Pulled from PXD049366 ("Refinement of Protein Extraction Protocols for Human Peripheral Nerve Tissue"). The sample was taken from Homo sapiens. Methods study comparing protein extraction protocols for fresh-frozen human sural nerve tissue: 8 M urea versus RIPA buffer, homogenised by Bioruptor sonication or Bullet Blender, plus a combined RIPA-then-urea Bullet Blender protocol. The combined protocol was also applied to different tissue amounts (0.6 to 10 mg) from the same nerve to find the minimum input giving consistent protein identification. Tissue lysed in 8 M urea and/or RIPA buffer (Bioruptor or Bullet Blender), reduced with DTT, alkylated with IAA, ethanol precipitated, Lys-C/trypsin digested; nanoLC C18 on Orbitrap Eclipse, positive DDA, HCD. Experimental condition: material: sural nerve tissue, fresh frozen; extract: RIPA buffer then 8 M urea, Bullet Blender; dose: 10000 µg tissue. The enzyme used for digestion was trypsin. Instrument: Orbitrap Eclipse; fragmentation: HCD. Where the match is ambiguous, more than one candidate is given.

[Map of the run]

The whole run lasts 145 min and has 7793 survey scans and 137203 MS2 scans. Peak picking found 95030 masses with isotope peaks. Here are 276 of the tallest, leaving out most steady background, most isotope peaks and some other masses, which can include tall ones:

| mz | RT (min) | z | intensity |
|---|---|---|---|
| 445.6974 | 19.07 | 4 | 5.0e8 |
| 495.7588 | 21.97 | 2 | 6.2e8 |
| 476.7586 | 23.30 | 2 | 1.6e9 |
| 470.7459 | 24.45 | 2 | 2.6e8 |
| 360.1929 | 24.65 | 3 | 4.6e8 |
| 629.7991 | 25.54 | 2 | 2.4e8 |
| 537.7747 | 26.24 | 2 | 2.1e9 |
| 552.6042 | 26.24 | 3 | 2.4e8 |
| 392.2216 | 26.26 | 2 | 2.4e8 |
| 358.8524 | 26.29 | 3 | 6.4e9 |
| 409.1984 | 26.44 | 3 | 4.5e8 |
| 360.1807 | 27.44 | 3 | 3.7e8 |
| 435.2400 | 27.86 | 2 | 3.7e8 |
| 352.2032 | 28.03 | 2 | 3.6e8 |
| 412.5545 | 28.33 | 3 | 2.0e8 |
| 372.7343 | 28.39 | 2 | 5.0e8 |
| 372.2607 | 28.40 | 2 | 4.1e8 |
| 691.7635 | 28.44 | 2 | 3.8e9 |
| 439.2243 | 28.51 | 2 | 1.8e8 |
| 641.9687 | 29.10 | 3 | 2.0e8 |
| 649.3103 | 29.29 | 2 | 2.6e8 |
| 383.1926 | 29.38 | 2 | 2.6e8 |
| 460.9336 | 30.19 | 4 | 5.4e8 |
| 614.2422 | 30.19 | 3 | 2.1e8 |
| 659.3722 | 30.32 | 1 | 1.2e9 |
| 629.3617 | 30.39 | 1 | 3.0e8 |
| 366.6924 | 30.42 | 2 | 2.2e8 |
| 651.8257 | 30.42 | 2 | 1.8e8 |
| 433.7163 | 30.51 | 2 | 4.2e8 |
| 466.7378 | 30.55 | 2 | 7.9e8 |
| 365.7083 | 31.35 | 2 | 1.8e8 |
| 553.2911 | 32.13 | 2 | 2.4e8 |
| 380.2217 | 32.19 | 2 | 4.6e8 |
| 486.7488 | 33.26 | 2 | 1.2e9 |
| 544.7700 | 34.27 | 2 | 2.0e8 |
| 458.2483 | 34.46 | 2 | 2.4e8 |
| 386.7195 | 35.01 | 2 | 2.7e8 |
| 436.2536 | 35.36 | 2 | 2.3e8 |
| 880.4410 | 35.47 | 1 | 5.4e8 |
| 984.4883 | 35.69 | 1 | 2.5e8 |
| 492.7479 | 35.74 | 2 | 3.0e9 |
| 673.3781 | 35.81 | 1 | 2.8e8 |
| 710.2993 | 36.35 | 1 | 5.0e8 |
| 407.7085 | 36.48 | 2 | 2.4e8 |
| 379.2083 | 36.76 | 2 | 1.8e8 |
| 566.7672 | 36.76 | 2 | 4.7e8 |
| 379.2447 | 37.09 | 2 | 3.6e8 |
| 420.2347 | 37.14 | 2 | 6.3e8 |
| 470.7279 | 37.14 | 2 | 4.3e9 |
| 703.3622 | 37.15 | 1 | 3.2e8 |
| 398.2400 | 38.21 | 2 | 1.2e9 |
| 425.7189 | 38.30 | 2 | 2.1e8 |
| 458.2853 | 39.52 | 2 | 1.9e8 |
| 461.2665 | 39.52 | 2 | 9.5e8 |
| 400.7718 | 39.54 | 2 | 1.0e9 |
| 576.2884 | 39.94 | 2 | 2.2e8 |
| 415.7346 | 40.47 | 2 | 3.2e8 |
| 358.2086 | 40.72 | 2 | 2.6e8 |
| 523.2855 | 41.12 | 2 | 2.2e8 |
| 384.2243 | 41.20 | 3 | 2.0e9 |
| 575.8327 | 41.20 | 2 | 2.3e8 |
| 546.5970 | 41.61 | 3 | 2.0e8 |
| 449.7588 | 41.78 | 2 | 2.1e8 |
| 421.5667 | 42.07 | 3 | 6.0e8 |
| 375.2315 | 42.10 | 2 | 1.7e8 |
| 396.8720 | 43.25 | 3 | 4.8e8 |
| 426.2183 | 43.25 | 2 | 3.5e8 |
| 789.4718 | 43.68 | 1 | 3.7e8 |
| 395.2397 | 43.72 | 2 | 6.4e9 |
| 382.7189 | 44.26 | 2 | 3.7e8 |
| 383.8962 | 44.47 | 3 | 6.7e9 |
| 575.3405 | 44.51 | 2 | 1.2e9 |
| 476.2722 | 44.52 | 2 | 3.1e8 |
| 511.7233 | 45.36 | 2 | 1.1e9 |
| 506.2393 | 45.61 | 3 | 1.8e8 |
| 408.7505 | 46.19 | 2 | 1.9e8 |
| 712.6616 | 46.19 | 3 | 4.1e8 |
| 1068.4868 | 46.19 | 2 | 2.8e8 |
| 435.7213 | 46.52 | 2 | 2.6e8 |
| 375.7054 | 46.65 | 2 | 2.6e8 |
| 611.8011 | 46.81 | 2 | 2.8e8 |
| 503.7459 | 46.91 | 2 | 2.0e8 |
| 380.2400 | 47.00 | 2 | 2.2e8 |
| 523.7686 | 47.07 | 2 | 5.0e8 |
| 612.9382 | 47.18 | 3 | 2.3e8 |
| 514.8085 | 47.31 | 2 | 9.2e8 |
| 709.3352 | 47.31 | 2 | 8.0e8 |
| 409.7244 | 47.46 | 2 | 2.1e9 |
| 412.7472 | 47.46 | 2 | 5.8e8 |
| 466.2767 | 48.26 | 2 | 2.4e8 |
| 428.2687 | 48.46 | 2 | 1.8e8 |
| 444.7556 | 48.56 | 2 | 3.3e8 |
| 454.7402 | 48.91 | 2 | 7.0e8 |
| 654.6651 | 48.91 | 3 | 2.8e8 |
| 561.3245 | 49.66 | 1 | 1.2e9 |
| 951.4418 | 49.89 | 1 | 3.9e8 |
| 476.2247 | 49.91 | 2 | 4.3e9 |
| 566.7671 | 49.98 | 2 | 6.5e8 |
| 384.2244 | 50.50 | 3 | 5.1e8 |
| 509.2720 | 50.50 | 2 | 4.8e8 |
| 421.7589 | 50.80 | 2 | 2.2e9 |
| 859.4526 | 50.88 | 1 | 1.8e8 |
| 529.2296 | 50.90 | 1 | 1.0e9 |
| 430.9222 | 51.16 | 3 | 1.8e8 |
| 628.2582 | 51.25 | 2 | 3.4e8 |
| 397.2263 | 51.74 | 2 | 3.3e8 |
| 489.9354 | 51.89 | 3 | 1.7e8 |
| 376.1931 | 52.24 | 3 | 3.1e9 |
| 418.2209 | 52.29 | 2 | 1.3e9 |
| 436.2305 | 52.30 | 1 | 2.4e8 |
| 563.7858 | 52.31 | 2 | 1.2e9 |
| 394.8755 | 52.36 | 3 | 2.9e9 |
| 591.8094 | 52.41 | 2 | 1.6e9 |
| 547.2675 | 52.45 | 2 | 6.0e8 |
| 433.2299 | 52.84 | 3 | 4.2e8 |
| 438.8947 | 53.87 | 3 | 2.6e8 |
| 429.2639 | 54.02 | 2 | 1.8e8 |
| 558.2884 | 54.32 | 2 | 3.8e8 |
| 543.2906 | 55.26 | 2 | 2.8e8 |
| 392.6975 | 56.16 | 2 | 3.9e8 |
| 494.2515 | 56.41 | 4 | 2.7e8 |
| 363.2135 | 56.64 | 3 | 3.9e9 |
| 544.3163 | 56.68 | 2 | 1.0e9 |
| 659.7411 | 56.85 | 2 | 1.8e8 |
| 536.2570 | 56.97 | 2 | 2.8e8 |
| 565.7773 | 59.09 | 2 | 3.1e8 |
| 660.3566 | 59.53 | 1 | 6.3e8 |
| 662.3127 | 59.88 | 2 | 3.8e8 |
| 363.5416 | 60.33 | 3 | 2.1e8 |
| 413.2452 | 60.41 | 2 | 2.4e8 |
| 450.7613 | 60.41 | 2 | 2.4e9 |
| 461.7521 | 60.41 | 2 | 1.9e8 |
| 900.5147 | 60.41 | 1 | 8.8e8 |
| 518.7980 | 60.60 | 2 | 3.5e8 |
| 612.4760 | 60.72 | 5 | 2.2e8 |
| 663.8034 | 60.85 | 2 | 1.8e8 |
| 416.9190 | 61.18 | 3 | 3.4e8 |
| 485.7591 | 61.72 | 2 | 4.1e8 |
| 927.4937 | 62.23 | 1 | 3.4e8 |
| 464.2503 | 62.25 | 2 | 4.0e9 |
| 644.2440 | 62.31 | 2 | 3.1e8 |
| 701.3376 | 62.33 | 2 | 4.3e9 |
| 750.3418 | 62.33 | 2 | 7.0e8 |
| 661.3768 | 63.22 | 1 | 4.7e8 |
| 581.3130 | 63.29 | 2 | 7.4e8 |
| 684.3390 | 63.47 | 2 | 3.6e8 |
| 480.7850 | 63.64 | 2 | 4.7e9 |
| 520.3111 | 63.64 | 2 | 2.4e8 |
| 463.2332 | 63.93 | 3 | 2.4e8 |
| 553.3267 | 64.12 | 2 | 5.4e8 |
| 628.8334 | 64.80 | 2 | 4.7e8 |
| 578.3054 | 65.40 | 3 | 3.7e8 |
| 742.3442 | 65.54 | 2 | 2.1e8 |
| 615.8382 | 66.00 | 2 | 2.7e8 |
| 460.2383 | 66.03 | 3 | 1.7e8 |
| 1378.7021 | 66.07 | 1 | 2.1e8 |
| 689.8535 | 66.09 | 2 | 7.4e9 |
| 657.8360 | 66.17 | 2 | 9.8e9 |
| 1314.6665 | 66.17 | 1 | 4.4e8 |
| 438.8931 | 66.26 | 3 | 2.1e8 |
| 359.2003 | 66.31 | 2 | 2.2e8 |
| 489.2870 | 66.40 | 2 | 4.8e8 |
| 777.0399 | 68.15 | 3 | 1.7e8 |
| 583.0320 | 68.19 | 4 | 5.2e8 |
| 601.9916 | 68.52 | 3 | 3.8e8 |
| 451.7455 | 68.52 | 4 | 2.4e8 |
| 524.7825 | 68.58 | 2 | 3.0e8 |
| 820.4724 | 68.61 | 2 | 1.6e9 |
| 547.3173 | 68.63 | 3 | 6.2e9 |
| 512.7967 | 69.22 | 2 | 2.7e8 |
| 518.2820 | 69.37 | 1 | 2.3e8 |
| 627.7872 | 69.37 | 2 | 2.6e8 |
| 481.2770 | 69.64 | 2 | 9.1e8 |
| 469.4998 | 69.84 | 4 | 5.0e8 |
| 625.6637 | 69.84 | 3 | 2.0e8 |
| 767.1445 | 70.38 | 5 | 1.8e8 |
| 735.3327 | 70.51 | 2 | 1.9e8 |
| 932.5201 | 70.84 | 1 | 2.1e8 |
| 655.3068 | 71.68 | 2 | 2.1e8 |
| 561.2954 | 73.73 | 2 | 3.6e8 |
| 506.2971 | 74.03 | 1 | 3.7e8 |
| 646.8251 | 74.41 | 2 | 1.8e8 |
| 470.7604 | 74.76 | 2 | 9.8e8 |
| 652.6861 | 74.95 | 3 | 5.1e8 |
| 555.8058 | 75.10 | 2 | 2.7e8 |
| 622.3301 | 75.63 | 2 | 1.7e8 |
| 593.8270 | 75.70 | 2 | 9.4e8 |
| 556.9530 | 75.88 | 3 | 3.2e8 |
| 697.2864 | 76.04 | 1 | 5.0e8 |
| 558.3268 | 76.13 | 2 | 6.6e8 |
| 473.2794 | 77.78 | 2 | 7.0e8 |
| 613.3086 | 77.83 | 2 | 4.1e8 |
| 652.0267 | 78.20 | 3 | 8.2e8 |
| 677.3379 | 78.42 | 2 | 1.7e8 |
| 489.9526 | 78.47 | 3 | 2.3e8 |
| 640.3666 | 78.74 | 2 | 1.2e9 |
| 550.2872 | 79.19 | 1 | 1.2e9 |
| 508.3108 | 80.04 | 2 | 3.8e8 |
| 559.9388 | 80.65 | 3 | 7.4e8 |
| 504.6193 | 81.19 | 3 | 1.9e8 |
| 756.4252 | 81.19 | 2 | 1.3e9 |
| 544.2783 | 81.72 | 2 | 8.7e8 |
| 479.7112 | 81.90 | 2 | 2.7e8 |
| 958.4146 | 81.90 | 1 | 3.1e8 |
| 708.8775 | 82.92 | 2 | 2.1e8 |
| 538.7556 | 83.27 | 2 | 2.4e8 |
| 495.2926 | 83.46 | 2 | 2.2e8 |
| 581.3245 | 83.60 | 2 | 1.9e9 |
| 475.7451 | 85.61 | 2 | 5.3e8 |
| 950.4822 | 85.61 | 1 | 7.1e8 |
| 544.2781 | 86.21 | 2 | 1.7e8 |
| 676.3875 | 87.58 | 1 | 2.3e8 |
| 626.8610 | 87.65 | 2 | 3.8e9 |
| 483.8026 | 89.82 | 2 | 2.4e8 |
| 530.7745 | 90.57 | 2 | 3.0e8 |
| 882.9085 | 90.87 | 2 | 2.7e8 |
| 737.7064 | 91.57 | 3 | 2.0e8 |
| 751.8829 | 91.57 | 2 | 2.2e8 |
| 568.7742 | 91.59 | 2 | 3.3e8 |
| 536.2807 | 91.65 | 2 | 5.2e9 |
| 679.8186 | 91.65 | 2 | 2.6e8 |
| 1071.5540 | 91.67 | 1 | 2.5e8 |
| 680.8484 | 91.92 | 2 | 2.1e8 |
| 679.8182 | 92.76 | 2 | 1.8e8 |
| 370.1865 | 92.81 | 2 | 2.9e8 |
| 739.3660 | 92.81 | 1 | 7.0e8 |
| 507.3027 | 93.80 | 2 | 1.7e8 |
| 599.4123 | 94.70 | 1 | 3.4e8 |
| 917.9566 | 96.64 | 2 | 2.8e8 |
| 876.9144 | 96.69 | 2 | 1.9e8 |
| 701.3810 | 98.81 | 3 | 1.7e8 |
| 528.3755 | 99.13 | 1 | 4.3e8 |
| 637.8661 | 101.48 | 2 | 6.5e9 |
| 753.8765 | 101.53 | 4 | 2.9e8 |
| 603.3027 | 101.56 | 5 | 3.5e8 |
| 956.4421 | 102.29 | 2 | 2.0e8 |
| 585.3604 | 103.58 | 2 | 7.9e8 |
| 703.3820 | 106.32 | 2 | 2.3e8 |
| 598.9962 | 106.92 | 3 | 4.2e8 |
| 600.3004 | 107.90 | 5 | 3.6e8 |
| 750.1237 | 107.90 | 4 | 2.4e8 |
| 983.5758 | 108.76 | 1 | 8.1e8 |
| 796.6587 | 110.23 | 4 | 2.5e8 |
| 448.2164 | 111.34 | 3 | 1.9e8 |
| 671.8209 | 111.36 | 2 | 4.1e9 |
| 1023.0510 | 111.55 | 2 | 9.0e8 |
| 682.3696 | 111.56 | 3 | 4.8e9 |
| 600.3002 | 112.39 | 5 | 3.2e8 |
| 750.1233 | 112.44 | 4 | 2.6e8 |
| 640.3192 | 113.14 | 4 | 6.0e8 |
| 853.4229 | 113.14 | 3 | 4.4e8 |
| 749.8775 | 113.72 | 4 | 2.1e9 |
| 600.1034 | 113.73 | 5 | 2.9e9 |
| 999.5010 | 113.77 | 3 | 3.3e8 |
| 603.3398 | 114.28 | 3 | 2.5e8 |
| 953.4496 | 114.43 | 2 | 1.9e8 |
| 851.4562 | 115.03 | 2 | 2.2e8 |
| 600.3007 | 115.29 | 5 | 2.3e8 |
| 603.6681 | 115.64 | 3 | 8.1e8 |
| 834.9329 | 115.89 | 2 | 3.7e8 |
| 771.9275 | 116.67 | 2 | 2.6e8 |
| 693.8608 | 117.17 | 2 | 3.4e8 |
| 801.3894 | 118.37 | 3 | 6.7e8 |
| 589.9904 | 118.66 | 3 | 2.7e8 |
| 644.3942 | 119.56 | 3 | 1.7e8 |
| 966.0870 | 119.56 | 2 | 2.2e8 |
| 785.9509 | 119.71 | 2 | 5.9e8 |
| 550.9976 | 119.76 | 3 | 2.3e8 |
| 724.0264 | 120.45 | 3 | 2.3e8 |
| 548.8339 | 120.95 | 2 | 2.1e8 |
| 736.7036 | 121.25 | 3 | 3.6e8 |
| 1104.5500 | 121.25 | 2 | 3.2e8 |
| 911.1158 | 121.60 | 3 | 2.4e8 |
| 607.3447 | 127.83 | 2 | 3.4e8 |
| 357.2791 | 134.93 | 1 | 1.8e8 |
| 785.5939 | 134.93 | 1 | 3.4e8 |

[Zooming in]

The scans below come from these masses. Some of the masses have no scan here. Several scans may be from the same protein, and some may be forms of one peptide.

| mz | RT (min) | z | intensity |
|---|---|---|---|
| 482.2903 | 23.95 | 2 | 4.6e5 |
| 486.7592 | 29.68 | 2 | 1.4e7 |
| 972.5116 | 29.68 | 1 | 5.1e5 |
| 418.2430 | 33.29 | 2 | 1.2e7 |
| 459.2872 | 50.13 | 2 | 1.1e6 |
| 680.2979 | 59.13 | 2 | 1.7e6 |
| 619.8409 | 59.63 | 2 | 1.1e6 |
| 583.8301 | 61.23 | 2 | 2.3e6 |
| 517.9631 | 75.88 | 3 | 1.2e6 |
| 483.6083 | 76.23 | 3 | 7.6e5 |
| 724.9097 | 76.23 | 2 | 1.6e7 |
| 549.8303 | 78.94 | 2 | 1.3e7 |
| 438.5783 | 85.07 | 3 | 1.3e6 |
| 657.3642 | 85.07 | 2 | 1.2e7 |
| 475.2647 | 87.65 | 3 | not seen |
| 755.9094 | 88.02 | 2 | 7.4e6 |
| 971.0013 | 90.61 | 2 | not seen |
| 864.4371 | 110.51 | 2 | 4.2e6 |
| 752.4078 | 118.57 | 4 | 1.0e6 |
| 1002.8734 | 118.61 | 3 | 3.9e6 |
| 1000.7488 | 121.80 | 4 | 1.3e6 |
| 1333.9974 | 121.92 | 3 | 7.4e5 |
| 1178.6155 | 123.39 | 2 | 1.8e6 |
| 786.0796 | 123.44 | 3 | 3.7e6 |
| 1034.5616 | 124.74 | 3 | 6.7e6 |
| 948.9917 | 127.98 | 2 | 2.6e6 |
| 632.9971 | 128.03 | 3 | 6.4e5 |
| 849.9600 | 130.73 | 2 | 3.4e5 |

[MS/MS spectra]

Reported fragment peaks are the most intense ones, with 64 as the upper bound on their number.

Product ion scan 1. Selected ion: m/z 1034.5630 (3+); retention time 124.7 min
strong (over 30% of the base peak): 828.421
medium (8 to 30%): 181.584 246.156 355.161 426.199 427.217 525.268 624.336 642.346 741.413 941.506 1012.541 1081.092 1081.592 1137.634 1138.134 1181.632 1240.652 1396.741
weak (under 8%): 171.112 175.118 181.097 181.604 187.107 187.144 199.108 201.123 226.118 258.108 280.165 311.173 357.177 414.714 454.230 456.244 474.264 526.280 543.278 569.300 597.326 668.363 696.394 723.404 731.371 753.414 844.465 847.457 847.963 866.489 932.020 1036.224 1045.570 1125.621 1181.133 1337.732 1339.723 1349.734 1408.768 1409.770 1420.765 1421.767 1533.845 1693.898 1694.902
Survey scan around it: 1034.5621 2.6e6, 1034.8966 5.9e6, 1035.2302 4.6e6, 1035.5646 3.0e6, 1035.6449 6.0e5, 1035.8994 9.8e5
Ion assignments: internal-AV 171.112, y(1) 175.118, internal-PT-H2O 181.097, internal-VS 187.107, internal-PT 199.108, internal-TV 201.123, internal-PGA 226.118, y(2) 246.156, b(3) 258.108, internal-PGAE 355.161, b(4) 357.177, y(8)(2+) 414.714, b(5)-H2O 426.199, internal-PTLD 427.217, internal-PGAEV 454.230, y(4) 474.264, b(6)-H2O 525.268, b(6) 543.278, internal-PTLDVA 597.326, b(7)-H2O 624.336, b(7) 642.346, b(8)-H2O 723.404, y(7) 731.371, b(8) 741.413, y(8) 828.421, y(17)(2+) 847.457, y(17)(2+)+i 847.963, y(9) 941.506, y(10) 1012.541, y(11) 1125.621, y(24)(2+) 1181.133, y(24)(2+)+i 1181.632, y(12) 1240.652, b(14) 1337.732, y(13) 1339.723, y(14) 1396.741, b(15) 1408.768, b(15)+i 1409.770, y(17) 1693.898, y(17)+i 1694.902
Putative peptide: EGAVSVVVPTLDVAAPTVGVDLALPGAEVEAR, probability 99%
From: Periaxin (PRX, Q9BXM0)

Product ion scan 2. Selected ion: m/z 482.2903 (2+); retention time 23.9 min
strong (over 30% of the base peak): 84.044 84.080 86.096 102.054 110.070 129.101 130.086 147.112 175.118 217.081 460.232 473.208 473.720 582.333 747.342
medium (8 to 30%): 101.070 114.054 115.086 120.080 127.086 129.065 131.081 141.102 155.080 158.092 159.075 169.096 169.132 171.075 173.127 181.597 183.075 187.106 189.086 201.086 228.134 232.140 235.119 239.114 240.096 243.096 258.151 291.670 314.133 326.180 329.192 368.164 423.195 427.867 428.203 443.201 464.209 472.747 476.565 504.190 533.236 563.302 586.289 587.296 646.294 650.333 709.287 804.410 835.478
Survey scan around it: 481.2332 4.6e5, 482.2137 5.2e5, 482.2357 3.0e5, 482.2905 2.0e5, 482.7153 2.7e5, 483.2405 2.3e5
Ion assignments: imm(K-NH3) 84.080, y(1)-NH3 158.092, b(2)-NH3 169.096, y(1) 175.118, y(6)(2+) 291.670, y(3)-NH3 326.180, y(6) 582.333, y(9) 835.478
Putative peptide: KGPVPAAPAR, probability 60%
From: Periaxin (PRX, Q9BXM0), if the peptide is right

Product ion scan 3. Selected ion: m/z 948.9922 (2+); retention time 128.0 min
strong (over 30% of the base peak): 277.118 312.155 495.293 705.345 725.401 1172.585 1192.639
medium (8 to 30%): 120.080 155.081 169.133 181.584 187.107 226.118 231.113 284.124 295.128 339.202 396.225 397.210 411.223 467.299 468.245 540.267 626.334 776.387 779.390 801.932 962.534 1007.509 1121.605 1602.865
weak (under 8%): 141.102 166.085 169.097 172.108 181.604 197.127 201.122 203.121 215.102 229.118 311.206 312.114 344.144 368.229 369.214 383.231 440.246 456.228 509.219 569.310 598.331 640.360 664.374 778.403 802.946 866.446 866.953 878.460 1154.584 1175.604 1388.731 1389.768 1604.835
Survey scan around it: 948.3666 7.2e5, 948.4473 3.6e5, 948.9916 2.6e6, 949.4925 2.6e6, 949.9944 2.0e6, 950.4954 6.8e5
Ion assignments: imm(F) 120.080, internal-PA-CO 141.102, internal-PG 155.081, y(1) 166.085, internal-PA 169.097, internal-VP-CO 169.133, internal-VD-CO 187.107, internal-VP 197.127, internal-DL-CO 201.122, a(2) 203.121, internal-VD 215.102, internal-PGA 226.118, internal-DL 229.118, b(2) 231.113, y(2)-H2O 277.118, internal-PAD 284.124, y(2) 295.128, internal-PVD 312.155, internal-PGAL 339.202, internal-DVE 344.144, internal-PGALG 396.225, internal-PADL 397.210, internal-PVDV 411.223, b(5) 456.228, internal-PADLA 468.245, internal-PGALGV 495.293, y(4) 509.219, internal-PVDVE 540.267, b(6) 569.310, b(7) 626.334, y(6) 705.345, b(8) 725.401, y(7) 776.387, b(12) 1121.605, y(11)-H2O 1154.584, y(11) 1172.585, b(13) 1192.639, b(17) 1602.865
Putative peptide: MVPGALGVPADLAPVDVEF, probability 99%
From: Periaxin (PRX, Q9BXM0)

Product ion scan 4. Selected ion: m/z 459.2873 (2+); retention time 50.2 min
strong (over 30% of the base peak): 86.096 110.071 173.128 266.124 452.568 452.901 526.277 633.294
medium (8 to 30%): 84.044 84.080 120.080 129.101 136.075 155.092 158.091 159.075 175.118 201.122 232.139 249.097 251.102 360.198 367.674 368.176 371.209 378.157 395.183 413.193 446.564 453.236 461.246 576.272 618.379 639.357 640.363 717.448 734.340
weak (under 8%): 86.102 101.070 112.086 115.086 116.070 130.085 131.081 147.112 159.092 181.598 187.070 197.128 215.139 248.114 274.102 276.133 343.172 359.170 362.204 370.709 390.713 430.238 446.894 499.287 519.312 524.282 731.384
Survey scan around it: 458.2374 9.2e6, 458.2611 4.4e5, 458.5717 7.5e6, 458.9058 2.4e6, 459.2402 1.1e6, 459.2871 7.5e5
Ion assignments: imm(K-NH3) 84.080, imm(L/I) 86.096, y(1)-H2O 129.101, y(1)-NH3 130.085, y(1) 147.112, a(2) 173.128, b(2) 201.122, y(5) 519.312, y(6) 618.379, y(7) 717.448
Putative peptide: SLVVTATVK, probability 70%
From: Procollagen C-endopeptidase enhancer 1 (PCOLCE, Q15113), if the peptide is right

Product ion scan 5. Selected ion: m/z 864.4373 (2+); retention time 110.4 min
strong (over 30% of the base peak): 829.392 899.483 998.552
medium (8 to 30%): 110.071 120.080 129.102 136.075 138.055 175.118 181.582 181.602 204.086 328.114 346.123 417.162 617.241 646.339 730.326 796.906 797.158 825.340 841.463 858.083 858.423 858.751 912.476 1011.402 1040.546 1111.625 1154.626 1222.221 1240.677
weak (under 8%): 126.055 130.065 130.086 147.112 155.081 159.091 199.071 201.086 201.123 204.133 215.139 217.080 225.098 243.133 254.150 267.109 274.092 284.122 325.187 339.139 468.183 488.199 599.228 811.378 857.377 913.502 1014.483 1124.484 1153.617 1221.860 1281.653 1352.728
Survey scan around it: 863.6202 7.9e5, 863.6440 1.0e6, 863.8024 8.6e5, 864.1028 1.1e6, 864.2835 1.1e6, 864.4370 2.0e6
Ion assignments: y(1)-H2O 129.102, y(1)-NH3 130.086, y(1) 147.112, internal-PG 155.081, b(2)-H2O 199.071, internal-EA 201.086, y(2) 204.133, internal-EL-CO 215.139, b(2) 217.080, internal-EL 243.133, internal-VPG 254.150, internal-PGVA 325.187, b(3)-H2O 328.114, b(3) 346.123, b(4) 417.162, b(5) 488.199, b(6)-H2O 599.228, b(6) 617.241, y(6) 646.339, b(7) 730.326, b(8)-H2O 811.378, b(8) 829.392, y(9) 899.483, y(10) 998.552, y(11) 1111.625, y(12) 1240.677
Putative peptide: DTEAAELVPGVAELEGK, probability 99%
From: Periaxin (PRX, Q9BXM0)
Another precursor seems to contribute: SNHEEEVADLLAQIQASHITVER, 3+, precursor 863.77. Ions: y(1) 175.118, b(3) 339.139, b(4) 468.183, b(7) 825.340, b(9) 1011.402, y(9) 1040.546, b(10) 1124.484, y(12) 1352.728

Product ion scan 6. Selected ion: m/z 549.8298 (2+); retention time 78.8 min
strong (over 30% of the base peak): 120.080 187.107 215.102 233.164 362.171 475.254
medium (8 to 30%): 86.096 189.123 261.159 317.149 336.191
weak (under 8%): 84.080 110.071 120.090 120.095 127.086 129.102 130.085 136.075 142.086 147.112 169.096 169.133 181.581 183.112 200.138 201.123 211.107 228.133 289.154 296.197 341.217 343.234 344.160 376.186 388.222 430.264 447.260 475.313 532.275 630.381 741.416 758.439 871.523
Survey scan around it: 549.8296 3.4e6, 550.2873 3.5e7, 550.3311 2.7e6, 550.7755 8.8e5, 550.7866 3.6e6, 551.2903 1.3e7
Ion assignments: imm(K-NH3) 84.080, imm(L/I) 86.096, y(1)-H2O 129.102, y(1)-NH3 130.085, y(1) 147.112, a(2) 200.138, b(2)-NH3 211.107, b(2) 228.133, b(3) 341.217, y(3) 343.234, y(4) 430.264, y(6) 630.381, y(7)-NH3 741.416, y(7) 758.439, y(8) 871.523
Putative peptide: LNIQSLSPVK, probability 90%
From: Periaxin (PRX, Q9BXM0)

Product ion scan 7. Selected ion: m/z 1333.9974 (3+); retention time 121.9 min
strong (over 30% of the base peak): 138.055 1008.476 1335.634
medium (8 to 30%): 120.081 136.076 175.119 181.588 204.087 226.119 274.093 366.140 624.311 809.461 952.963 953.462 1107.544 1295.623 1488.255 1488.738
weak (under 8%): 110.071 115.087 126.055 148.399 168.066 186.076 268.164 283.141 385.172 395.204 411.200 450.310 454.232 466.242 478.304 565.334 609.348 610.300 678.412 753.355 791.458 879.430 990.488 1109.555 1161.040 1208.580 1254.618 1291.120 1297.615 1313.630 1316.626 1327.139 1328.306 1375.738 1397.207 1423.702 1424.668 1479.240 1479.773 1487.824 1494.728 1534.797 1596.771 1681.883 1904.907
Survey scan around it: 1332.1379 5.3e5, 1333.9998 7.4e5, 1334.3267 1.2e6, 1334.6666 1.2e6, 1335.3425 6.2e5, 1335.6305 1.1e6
Ion assignments: imm(F) 120.081, imm(Y) 136.076, y(1) 175.119, internal-PLG 268.164, internal-PGQ 283.141, internal-PSAE 385.172, y(3) 395.204, internal-PGQQ 411.200, internal-PQVE 454.232, y(4) 466.242, internal-PPLGI 478.304, internal-PPLGIS 565.334, b(6) 609.348, y(6) 624.311, y(7) 753.355, b(8)-H2O 791.458, b(8) 809.461, y(19)(2+) 952.963, y(19)(2+)+i 953.462, y(10) 1008.476, y(11) 1107.544, y(13) 1295.623, y(15) 1494.728, y(19) 1904.907
Putative peptide: MPPLGISLPQVELTGFGEAGTPGQQAQSTVPSAEGTAGYR, probability 90%
From: Periaxin (PRX, Q9BXM0)

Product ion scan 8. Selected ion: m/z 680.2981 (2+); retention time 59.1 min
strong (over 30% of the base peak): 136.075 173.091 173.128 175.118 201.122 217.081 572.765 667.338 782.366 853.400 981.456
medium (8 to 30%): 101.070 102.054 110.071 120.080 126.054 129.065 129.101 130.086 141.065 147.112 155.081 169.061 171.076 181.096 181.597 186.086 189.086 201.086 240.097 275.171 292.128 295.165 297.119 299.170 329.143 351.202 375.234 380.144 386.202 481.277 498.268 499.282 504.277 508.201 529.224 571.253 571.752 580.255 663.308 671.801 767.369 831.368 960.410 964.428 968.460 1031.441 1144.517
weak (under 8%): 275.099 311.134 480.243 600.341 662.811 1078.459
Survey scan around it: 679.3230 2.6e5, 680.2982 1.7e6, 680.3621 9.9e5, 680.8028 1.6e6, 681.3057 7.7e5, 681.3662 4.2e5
Ion assignments: imm(Q) 101.070, imm(E) 102.054, imm(F) 120.080, y(1)-H2O 129.101, y(1)-NH3 130.086, y(1) 147.112, a(2) 173.091, b(2) 201.086, b(3)-H2O 311.134, b(3) 329.143, y(3) 351.202, y(4) 498.268, b(5) 529.224, y(10)-H2O(2+) 571.253, y(10)-H2O(2+)+i 571.752, y(10)(2+) 580.255, y(7)-CH4SO 767.369, y(7) 831.368, y(8) 960.410, y(9) 1031.441
Putative peptide: AEQAEGM(ox)EFGFK, probability 99%
From: Periaxin (PRX, Q9BXM0)

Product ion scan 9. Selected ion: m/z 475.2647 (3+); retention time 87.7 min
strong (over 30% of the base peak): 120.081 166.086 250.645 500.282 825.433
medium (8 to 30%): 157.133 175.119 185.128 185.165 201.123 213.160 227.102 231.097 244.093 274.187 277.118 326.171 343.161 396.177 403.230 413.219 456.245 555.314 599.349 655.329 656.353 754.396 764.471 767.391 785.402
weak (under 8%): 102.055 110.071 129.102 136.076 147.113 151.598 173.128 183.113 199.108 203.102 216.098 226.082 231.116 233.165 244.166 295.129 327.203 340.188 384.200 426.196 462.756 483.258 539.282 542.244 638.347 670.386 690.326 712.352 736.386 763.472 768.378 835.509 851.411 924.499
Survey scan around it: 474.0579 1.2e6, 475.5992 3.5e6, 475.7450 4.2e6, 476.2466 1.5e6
Ion assignments: imm(E) 102.055, y(1) 175.119, y(4)(2+) 250.645, y(2) 274.187, internal-PEV 326.171, b(3) 340.188, y(3) 403.230, y(4)-NH3 483.258, y(4) 500.282, internal-PEVSE 542.244, y(5) 599.349, b(6) 655.329, y(6) 670.386, b(7)-H2O 736.386, b(7) 754.396, b(8) 825.433, b(9) 924.499
Putative peptide: LPEVSEVAVPEVR, probability 99%
From: Periaxin (PRX, Q9BXM0)

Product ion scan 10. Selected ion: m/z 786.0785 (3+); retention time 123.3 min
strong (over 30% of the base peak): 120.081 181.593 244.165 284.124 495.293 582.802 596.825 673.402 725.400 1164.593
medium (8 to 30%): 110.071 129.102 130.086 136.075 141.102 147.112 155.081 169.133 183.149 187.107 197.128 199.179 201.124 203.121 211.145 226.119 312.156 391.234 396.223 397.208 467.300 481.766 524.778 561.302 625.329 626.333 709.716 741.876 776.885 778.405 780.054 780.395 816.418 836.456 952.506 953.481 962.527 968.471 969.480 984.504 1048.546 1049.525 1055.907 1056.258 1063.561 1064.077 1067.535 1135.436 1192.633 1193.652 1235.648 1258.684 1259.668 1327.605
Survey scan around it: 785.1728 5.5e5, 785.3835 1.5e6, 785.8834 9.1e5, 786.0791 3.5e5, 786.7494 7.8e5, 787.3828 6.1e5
Compared with scan 3, the neutral mass is about 459.24 Da heavier. Recurring here: scan 3's b(7), b(8) and b(13). Shifted by that mass: that scan's y(1) to 625.329 (y(5) here), y(4) to 968.471 (y(8) here), y(6) to 1164.593 (y(10) here).
Ion assignments: imm(F) 120.081, y(1)-H2O 129.102, y(1)-NH3 130.086, y(1) 147.112, a(2) 203.121, internal-PGA 226.119, y(2) 244.165, internal-PAD 284.124, internal-PVD 312.156, y(3) 391.234, internal-PGALG 396.223, internal-PADL 397.208, internal-PGALGV 495.293, y(10)(2+) 582.802, y(5) 625.329, b(7) 626.333, b(8) 725.400, y(15)(2+) 816.418, y(8) 968.471, y(8)+i 969.480, y(9)-H2O 1049.525, y(21)(2+) 1063.561, y(9) 1067.535, y(10) 1164.593, b(13) 1192.633
Putative peptide: MVPGALGVPADLAPVDVEFSFPK, probability 99%
From: Periaxin (PRX, Q9BXM0)

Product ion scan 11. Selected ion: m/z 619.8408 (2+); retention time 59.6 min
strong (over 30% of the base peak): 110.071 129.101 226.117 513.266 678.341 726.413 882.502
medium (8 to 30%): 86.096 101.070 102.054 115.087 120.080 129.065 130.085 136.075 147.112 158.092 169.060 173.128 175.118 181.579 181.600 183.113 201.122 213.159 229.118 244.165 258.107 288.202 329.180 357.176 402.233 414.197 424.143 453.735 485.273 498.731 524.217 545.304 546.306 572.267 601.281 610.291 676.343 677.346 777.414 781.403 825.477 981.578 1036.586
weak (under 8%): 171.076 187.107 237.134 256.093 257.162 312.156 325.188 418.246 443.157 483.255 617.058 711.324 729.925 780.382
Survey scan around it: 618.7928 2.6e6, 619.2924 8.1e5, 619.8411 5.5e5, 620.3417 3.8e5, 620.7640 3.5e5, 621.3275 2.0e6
Ion assignments: a(2) 101.070, imm(E) 102.054, b(2) 129.065, y(1)-H2O 129.101, y(1)-NH3 130.085, y(1) 147.112, y(2) 244.165, b(3) 258.107, internal-VPQ 325.188, a(4) 329.180, b(4) 357.176, y(4) 402.233, b(5) 414.197, internal-PQVSA 483.255, a(6) 485.273, b(6) 513.266, y(7) 726.413, y(8) 825.477, y(9) 882.502, y(10) 981.578
Putative peptide: GAEVGVPQVSAPK, probability 99%
From: Periaxin (PRX, Q9BXM0)

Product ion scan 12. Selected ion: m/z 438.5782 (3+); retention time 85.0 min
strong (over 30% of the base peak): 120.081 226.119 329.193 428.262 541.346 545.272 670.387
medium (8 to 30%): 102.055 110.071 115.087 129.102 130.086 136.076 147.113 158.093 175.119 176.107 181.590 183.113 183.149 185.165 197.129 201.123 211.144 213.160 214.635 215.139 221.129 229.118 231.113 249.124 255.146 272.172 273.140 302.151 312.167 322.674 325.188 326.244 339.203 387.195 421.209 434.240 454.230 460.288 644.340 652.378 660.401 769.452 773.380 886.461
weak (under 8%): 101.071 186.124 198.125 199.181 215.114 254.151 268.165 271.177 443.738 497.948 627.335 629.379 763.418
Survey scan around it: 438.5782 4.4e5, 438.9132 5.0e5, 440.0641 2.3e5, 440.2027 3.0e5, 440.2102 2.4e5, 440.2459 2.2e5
Ion assignments: imm(Q) 101.071, imm(E) 102.055, imm(F) 120.081, y(1)-NH3 158.093, y(1) 175.119, internal-LV-CO 185.165, internal-PQ-CO 198.125, internal-VE-CO 201.123, internal-LV 213.160, y(4)(2+) 214.635, a(2) 221.129, internal-PQ 226.119, internal-VE 229.118, b(2)-H2O 231.113, b(2) 249.124, internal-VGP 254.151, y(2)-NH3 255.146, y(5)(2+) 271.177, y(2) 272.172, b(3)-H2O 302.151, y(3)-NH3 312.167, internal-PQV 325.188, y(3) 329.193, y(4) 428.262, internal-PQVE 454.230, y(5) 541.346, b(5) 545.272, b(6) 644.340, y(6)-H2O 652.378, y(6) 670.387, y(7) 769.452, b(7) 773.380, b(8) 886.461
Putative peptide: FTAPQVELVGPR, probability 99%
From: Periaxin (PRX, Q9BXM0)

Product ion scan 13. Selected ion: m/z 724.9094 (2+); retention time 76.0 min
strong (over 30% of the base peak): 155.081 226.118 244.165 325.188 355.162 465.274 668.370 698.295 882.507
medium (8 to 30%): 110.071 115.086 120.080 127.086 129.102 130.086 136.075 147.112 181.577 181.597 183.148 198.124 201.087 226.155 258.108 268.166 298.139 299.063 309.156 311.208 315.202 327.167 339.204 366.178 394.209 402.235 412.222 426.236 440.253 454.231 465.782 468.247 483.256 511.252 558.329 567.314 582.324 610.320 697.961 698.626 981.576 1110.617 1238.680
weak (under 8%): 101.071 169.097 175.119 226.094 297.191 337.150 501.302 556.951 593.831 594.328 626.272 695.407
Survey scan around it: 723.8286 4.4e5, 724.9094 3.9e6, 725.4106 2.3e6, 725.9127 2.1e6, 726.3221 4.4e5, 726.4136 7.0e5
Against scan 11, this peptide measures about 210.14 Da heavier. Recurring here: scan 11's y(1), y(2), y(4), y(9) and y(10). Shifted by that mass: that scan's b(2) to 339.204 (b(4) here), b(3) to 468.247 (b(5) here), b(4) to 567.314 (b(6) here).
Ion assignments: imm(Q) 101.071, y(1)-H2O 129.102, y(1)-NH3 130.086, y(1) 147.112, a(2) 183.148, internal-PGA 226.118, y(2)-H2O 226.155, y(2) 244.165, internal-GAE 258.108, b(3) 268.166, y(3)-H2O 297.191, a(4) 311.208, y(3) 315.202, internal-VPQ 325.188, b(4) 339.204, internal-PGAE 355.162, y(4) 402.235, internal-PQVS 412.222, a(5) 440.253, internal-PGAEV 454.231, b(5) 468.247, internal-PQVSA 483.256, y(5) 501.302, internal-PGAEVG 511.252, b(6) 567.314, y(12)-H2O(2+) 582.324, y(14)(2+) 668.370, y(9) 882.507, y(10) 981.576, y(11) 1110.617, y(13) 1238.680
Putative peptide: LPGAEVGVPQVSAPK, probability 99%
From: Periaxin (PRX, Q9BXM0)

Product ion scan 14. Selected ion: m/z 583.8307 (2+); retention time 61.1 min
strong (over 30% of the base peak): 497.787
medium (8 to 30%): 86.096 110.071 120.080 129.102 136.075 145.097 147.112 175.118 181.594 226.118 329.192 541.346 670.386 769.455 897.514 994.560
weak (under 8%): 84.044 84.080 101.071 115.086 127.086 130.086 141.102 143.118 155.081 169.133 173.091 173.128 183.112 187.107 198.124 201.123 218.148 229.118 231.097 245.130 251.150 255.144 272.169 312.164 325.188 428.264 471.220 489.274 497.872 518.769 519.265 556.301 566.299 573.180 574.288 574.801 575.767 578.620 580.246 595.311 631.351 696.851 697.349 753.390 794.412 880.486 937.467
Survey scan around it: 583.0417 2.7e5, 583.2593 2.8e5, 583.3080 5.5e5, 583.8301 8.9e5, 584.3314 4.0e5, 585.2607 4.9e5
Relative to scan 12, this peptide measures about 147.07 Da lighter. Recurring here: scan 12's y(1), y(2), y(3), y(4), y(5), y(6) and y(7).
Ion assignments: imm(E-H2O) 84.044, imm(L/I) 86.096, imm(Q) 101.071, a(2) 145.097, b(2)-H2O 155.081, b(2) 173.091, y(1) 175.118, internal-PQ-CO 198.124, internal-VE-CO 201.123, internal-PQ 226.118, internal-VE 229.118, y(2)-NH3 255.144, y(2) 272.169, y(3)-NH3 312.164, internal-PQV 325.188, y(3) 329.192, y(4) 428.264, y(9)-NH3(2+) 489.274, y(9)(2+) 497.787, y(5) 541.346, y(6) 670.386, y(7) 769.455, y(8)-NH3 880.486, y(8) 897.514, y(9) 994.560
Putative peptide: TAPQVELVGPR, probability 99%
From: Periaxin (PRX, Q9BXM0)

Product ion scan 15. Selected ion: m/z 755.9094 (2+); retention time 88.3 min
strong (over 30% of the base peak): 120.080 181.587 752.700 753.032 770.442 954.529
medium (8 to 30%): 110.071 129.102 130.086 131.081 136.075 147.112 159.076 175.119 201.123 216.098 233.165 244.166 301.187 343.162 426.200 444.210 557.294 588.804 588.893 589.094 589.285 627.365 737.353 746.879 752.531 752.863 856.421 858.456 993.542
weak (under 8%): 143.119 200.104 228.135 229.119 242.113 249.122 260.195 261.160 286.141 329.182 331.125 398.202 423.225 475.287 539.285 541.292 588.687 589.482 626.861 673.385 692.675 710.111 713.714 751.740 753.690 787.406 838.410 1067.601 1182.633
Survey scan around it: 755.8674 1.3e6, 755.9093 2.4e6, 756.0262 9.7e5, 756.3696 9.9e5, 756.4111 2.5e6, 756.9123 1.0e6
Ion assignments: y(1)-H2O 129.102, y(1)-NH3 130.086, a(2) 131.081, y(1) 147.112, b(2) 159.076, b(3) 216.098, internal-GGL 228.135, y(2) 260.195, internal-GLD 286.141, a(4) 301.187, b(4) 329.182, internal-GGLD 343.162, b(5)-H2O 426.200, b(5) 444.210, y(5) 475.287, b(6)-H2O 539.285, b(6) 557.294, y(7) 673.385, y(8) 770.442, y(10) 954.529, y(11) 1067.601, y(12) 1182.633
Putative peptide: TGGLDLPSPPTGASLK, probability 99%
From: Procollagen C-endopeptidase enhancer 1 (PCOLCE, Q15113)

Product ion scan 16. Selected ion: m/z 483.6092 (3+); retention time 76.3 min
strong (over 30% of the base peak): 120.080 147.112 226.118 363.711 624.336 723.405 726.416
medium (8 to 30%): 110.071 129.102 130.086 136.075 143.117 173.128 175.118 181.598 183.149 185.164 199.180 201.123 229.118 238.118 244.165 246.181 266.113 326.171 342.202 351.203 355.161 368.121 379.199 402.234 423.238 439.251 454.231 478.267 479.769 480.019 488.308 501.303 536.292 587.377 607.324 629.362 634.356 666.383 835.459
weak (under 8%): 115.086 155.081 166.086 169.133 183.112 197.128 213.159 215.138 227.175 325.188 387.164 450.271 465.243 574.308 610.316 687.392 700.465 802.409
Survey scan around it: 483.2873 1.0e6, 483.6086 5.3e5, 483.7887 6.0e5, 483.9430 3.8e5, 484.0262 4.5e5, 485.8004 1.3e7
The same neutral mass as scan 13, in a different charge state and at about the same time. The peaks in common include scan 13's y(1), y(2), y(4) and y(5).
Ion assignments: y(1)-H2O 129.102, y(1)-NH3 130.086, y(1) 147.112, a(2) 183.149, internal-PGA 226.118, y(2) 244.165, internal-VPQ 325.188, internal-PGAE 355.161, y(7)(2+) 363.711, y(4) 402.234, internal-PGAEV 454.231, y(5) 501.303, b(7) 624.336, y(6) 629.362, b(8) 723.405, y(7) 726.416
Putative peptide: LPGAEVGVPQVSAPK, probability 99%
From: Periaxin (PRX, Q9BXM0)

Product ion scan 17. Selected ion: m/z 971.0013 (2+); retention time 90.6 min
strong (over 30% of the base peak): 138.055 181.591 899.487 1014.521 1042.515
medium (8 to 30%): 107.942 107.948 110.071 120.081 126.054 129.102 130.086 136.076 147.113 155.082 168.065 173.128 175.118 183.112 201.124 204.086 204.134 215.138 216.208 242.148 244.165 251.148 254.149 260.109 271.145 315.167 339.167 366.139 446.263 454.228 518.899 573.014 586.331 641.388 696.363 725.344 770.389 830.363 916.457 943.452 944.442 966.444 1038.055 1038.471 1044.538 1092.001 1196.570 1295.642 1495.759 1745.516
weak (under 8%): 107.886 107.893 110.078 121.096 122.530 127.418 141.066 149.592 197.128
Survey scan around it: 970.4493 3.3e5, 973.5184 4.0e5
Compared with scan 5, this peptide measures about 213.13 Da heavier. Recurring here: that scan's y(1), y(2) and y(9). Shifted by that mass: scan 5's b(6) to 830.363 (b(8) here), b(7) to 943.452 (b(9) here), b(8) to 1042.515 (b(10) here).
Ion assignments: y(1)-H2O 129.102, y(1)-NH3 130.086, y(1) 147.113, y(2) 204.134, internal-VPG 254.149, y(3)-H2O 315.167, y(4) 446.263, internal-PGVAE 454.228, b(8) 830.363, y(9) 899.487, b(9) 943.452, a(10) 1014.521, b(10) 1042.515, b(12) 1196.570, b(13) 1295.642, b(15) 1495.759
Putative peptide: GRDTEAAELVPGVAELEGK, probability 90%
From: Periaxin (PRX, Q9BXM0)

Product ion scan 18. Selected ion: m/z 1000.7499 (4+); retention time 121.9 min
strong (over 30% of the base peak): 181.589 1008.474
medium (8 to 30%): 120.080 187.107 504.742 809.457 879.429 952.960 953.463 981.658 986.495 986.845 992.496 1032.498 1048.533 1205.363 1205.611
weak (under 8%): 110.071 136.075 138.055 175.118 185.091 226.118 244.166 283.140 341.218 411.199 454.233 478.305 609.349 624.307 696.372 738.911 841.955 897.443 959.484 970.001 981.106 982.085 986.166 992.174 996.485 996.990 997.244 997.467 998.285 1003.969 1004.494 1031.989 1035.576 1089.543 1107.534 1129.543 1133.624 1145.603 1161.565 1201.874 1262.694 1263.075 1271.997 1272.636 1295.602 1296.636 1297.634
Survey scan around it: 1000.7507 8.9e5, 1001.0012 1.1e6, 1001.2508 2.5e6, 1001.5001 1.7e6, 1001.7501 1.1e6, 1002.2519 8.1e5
Same neutral mass as scan 7, at another charge and at about the same time. The peaks in common include that scan's b(6), b(8), y(1), y(6), y(10), y(11), y(13) and y(19)(2+).
Ion assignments: imm(F) 120.080, imm(Y) 136.075, y(1) 175.118, internal-PGQ 283.140, internal-PGQQ 411.199, y(10)(2+) 504.742, b(6) 609.349, y(6) 624.307, b(7) 696.372, b(8) 809.457, y(19)(2+) 952.960, y(19)(2+)+i 953.463, p-NH3(4+) 996.485, y(10) 1008.474, y(21)(2+) 1031.989, y(21)(2+)+i 1032.498, y(11)-H2O 1089.543, y(11) 1107.534, b(11) 1133.624, b(12) 1262.694, y(13) 1295.602
Putative peptide: MPPLGISLPQVELTGFGEAGTPGQQAQSTVPSAEGTAGYR, probability 90%
From: Periaxin (PRX, Q9BXM0)

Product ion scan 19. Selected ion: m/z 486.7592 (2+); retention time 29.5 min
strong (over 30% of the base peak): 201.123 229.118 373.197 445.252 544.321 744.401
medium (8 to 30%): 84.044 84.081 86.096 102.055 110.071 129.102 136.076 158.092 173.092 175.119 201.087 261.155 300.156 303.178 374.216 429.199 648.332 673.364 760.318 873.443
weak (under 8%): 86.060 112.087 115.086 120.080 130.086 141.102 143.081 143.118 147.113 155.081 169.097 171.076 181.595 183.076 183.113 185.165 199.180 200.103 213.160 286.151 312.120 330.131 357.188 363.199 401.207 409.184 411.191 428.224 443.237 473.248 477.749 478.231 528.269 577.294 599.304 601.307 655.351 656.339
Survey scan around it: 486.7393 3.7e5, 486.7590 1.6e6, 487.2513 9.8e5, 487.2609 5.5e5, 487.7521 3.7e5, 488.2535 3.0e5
Ion assignments: imm(E-H2O) 84.044, imm(E) 102.055, imm(R-NH3) 112.087, internal-AA-CO 115.086, internal-AA 143.081, y(1)-NH3 158.092, internal-EA-CO 173.092, y(1) 175.119, internal-EA-H2O 183.076, internal-AAG 200.103, internal-EA 201.087, a(2) 201.123, b(2) 229.118, y(3)-NH3 286.151, b(3) 300.156, y(3) 303.178, internal-EAE-H2O 312.120, internal-EAE 330.131, y(4)-NH3 357.188, y(4) 374.216, b(4)-H2O 411.191, y(5)-NH3 428.224, b(4) 429.199, y(5) 445.252, p-H2O(2+) 477.749, b(5) 528.269, y(6) 544.321, b(6) 599.304, y(7)-H2O 655.351, y(7)-NH3 656.339, y(7) 673.364, y(8) 744.401, y(9) 873.443
Putative peptide: VEAEVAAGAR, probability 99%
From: Periaxin (PRX, Q9BXM0)

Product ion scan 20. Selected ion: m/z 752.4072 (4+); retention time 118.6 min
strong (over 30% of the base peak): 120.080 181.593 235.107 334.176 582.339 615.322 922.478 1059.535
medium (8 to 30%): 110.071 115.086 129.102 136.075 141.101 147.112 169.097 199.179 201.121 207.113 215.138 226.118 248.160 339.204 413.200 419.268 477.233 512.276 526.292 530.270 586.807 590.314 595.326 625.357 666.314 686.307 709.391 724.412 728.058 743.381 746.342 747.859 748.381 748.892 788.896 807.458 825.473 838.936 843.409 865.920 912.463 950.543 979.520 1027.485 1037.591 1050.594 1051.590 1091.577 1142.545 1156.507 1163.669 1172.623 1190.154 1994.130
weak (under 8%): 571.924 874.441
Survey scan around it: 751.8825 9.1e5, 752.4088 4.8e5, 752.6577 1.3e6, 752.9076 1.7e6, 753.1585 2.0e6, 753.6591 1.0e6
Ion assignments: y(1)-H2O 129.102, y(1) 147.112, y(2) 248.160, internal-PQL 339.204, internal-PSVE 413.200, b(5) 512.276, internal-PSVEI 526.292, y(16)(3+) 615.322, b(6) 625.357, y(19)(3+) 728.058, y(13)(2+) 788.896, b(8)-H2O 807.458, b(8) 825.473, y(16)(2+) 922.478, b(10) 1050.594, b(10)+i 1051.590, y(19)(2+) 1091.577, b(11) 1163.669
Putative peptide: VPSVEIVTPQLPAVEIEEGRLEMIETK, probability 90%
From: Periaxin (PRX, Q9BXM0)

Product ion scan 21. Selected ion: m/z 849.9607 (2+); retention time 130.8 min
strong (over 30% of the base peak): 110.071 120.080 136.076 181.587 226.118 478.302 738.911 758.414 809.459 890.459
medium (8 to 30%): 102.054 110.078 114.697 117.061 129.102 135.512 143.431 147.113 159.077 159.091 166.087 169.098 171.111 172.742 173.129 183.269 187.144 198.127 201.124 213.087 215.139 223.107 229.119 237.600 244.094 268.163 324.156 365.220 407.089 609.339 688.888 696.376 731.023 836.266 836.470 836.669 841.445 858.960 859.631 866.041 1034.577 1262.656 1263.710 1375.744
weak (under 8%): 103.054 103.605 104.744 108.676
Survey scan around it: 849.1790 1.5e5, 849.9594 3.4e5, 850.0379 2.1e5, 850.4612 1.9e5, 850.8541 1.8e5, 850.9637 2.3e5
Relative to scan 18, this peptide measures about 2301.06 Da lighter. Shared peaks include scan 18's b(6), b(7) and b(8).
Ion assignments: imm(E) 102.054, imm(F) 120.080, y(1) 166.087, y(2) 223.107, internal-PLG 268.163, y(3) 324.156, internal-PPLG 365.220, internal-PPLGI 478.302, b(6) 609.339, b(7) 696.376, b(8) 809.459, p-NH3(2+) 841.445, y(8) 890.459, b(10) 1034.577, b(12) 1262.656, b(13) 1375.744
Putative peptide: MPPLGISLPQVELTGF, probability 99%
From: Periaxin (PRX, Q9BXM0)

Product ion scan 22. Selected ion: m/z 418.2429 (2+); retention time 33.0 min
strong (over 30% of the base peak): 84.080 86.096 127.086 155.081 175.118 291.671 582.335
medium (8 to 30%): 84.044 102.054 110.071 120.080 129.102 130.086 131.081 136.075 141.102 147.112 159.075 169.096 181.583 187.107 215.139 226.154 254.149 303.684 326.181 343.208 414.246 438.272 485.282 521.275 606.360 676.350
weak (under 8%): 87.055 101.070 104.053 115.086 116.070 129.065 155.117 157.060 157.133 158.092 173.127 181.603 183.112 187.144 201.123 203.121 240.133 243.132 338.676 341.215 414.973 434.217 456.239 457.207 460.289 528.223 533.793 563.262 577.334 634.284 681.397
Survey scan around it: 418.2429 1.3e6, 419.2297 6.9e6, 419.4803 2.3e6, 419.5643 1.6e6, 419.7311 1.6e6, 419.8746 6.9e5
Ion assignments: a(2) 127.086, internal-PA-CO 141.102, b(2) 155.081, y(1)-NH3 158.092, internal-PA 169.096, y(1) 175.118, a(3) 226.154, internal-PAA 240.133, b(3) 254.149, y(6)(2+) 291.671, y(3)-NH3 326.181, y(3) 343.208, y(4) 414.246, y(5) 485.282, y(6) 582.335, y(7) 681.397
Putative peptide: GPVPAAPAR, probability 99%
From: Periaxin (PRX, Q9BXM0)

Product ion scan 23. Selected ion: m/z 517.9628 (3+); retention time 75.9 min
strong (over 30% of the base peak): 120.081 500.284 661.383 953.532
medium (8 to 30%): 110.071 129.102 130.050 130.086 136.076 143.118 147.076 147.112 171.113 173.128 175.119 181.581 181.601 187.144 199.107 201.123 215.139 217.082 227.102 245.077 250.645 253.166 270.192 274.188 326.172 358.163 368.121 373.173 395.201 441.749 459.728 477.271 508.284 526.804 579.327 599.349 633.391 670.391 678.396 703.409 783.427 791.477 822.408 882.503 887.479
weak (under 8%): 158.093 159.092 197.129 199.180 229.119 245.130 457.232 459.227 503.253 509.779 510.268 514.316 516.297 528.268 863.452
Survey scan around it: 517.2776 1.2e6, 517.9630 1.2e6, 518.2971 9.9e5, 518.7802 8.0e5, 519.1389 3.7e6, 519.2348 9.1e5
Relative to scan 9, the neutral mass is about 128.09 Da heavier. Shared peaks include scan 9's y(1), y(2), y(4), y(4)(2+), y(5) and y(6). Moved by the same mass: that scan's b(6) to 783.427 (b(7) here), b(7) to 882.503 (b(8) here), b(8) to 953.532 (b(9) here).
Ion assignments: y(1)-NH3 158.093, y(1) 175.119, y(4)(2+) 250.645, y(2) 274.188, internal-PEV 326.172, b(8)(2+) 441.749, b(9)(2+) 477.271, y(4) 500.284, b(10)(2+) 526.804, y(5) 599.349, y(6) 670.391, b(7) 783.427, b(8) 882.503, b(9) 953.532
Putative peptide: KLPEVSEVAVPEVR, probability 90%
From: Periaxin (PRX, Q9BXM0)

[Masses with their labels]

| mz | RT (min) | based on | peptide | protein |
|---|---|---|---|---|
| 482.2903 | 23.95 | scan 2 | KGPVPAAPAR (uncertain) | PRX, if the peptide is right |
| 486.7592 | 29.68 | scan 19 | VEAEVAAGAR | PRX |
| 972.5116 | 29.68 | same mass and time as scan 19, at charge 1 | VEAEVAAGAR | PRX |
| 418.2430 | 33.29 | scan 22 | GPVPAAPAR | PRX |
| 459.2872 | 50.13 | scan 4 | SLVVTATVK (uncertain) | PCOLCE, if the peptide is right |
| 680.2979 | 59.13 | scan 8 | AEQAEGM(ox)EFGFK | PRX |
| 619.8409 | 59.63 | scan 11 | GAEVGVPQVSAPK | PRX |
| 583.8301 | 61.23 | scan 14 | TAPQVELVGPR | PRX |
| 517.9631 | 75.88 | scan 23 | KLPEVSEVAVPEVR | PRX |
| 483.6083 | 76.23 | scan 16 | LPGAEVGVPQVSAPK | PRX |
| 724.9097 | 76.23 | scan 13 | LPGAEVGVPQVSAPK | PRX |
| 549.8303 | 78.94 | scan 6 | LNIQSLSPVK | PRX |
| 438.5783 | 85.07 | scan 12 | FTAPQVELVGPR | PRX |
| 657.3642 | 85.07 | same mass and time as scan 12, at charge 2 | FTAPQVELVGPR | PRX |
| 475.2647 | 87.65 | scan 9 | LPEVSEVAVPEVR | PRX |
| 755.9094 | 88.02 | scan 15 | TGGLDLPSPPTGASLK | PCOLCE |
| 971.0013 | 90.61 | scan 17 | GRDTEAAELVPGVAELEGK | PRX |
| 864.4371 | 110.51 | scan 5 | DTEAAELVPGVAELEGK | PRX |
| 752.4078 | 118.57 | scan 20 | VPSVEIVTPQLPAVEIEEGRLEMIETK | PRX |
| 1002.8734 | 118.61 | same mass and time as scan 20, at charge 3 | VPSVEIVTPQLPAVEIEEGRLEMIETK | PRX |
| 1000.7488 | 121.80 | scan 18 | MPPLGISLPQVELTGFGEAGTPGQQAQSTVPSAEGTAGYR | PRX |
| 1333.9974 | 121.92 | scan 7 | MPPLGISLPQVELTGFGEAGTPGQQAQSTVPSAEGTAGYR | PRX |
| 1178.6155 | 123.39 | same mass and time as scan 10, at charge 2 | MVPGALGVPADLAPVDVEFSFPK | PRX |
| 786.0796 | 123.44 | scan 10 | MVPGALGVPADLAPVDVEFSFPK | PRX |
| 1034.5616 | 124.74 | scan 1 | EGAVSVVVPTLDVAAPTVGVDLALPGAEVEAR | PRX |
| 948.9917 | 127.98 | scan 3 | MVPGALGVPADLAPVDVEF | PRX |
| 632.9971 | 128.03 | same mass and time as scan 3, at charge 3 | MVPGALGVPADLAPVDVEF | PRX |
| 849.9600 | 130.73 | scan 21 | MPPLGISLPQVELTGF | PRX |

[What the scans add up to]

- Scans 1, 3, 5, 6, 7, 8, 9, 10, 11, 12, 13, 14, 16, 17, 18, 19, 20, 21, 22 and 23: 18 peptides of Periaxin (PRX, Q9BXM0). These scans cover residues 127-136, 140-162, 177-185, 219-255, 316-347, 555-568, 789-800, 898-924, 1030-1048 and 1145-1184 of its 1461 residues. Scan 2 may belong here too.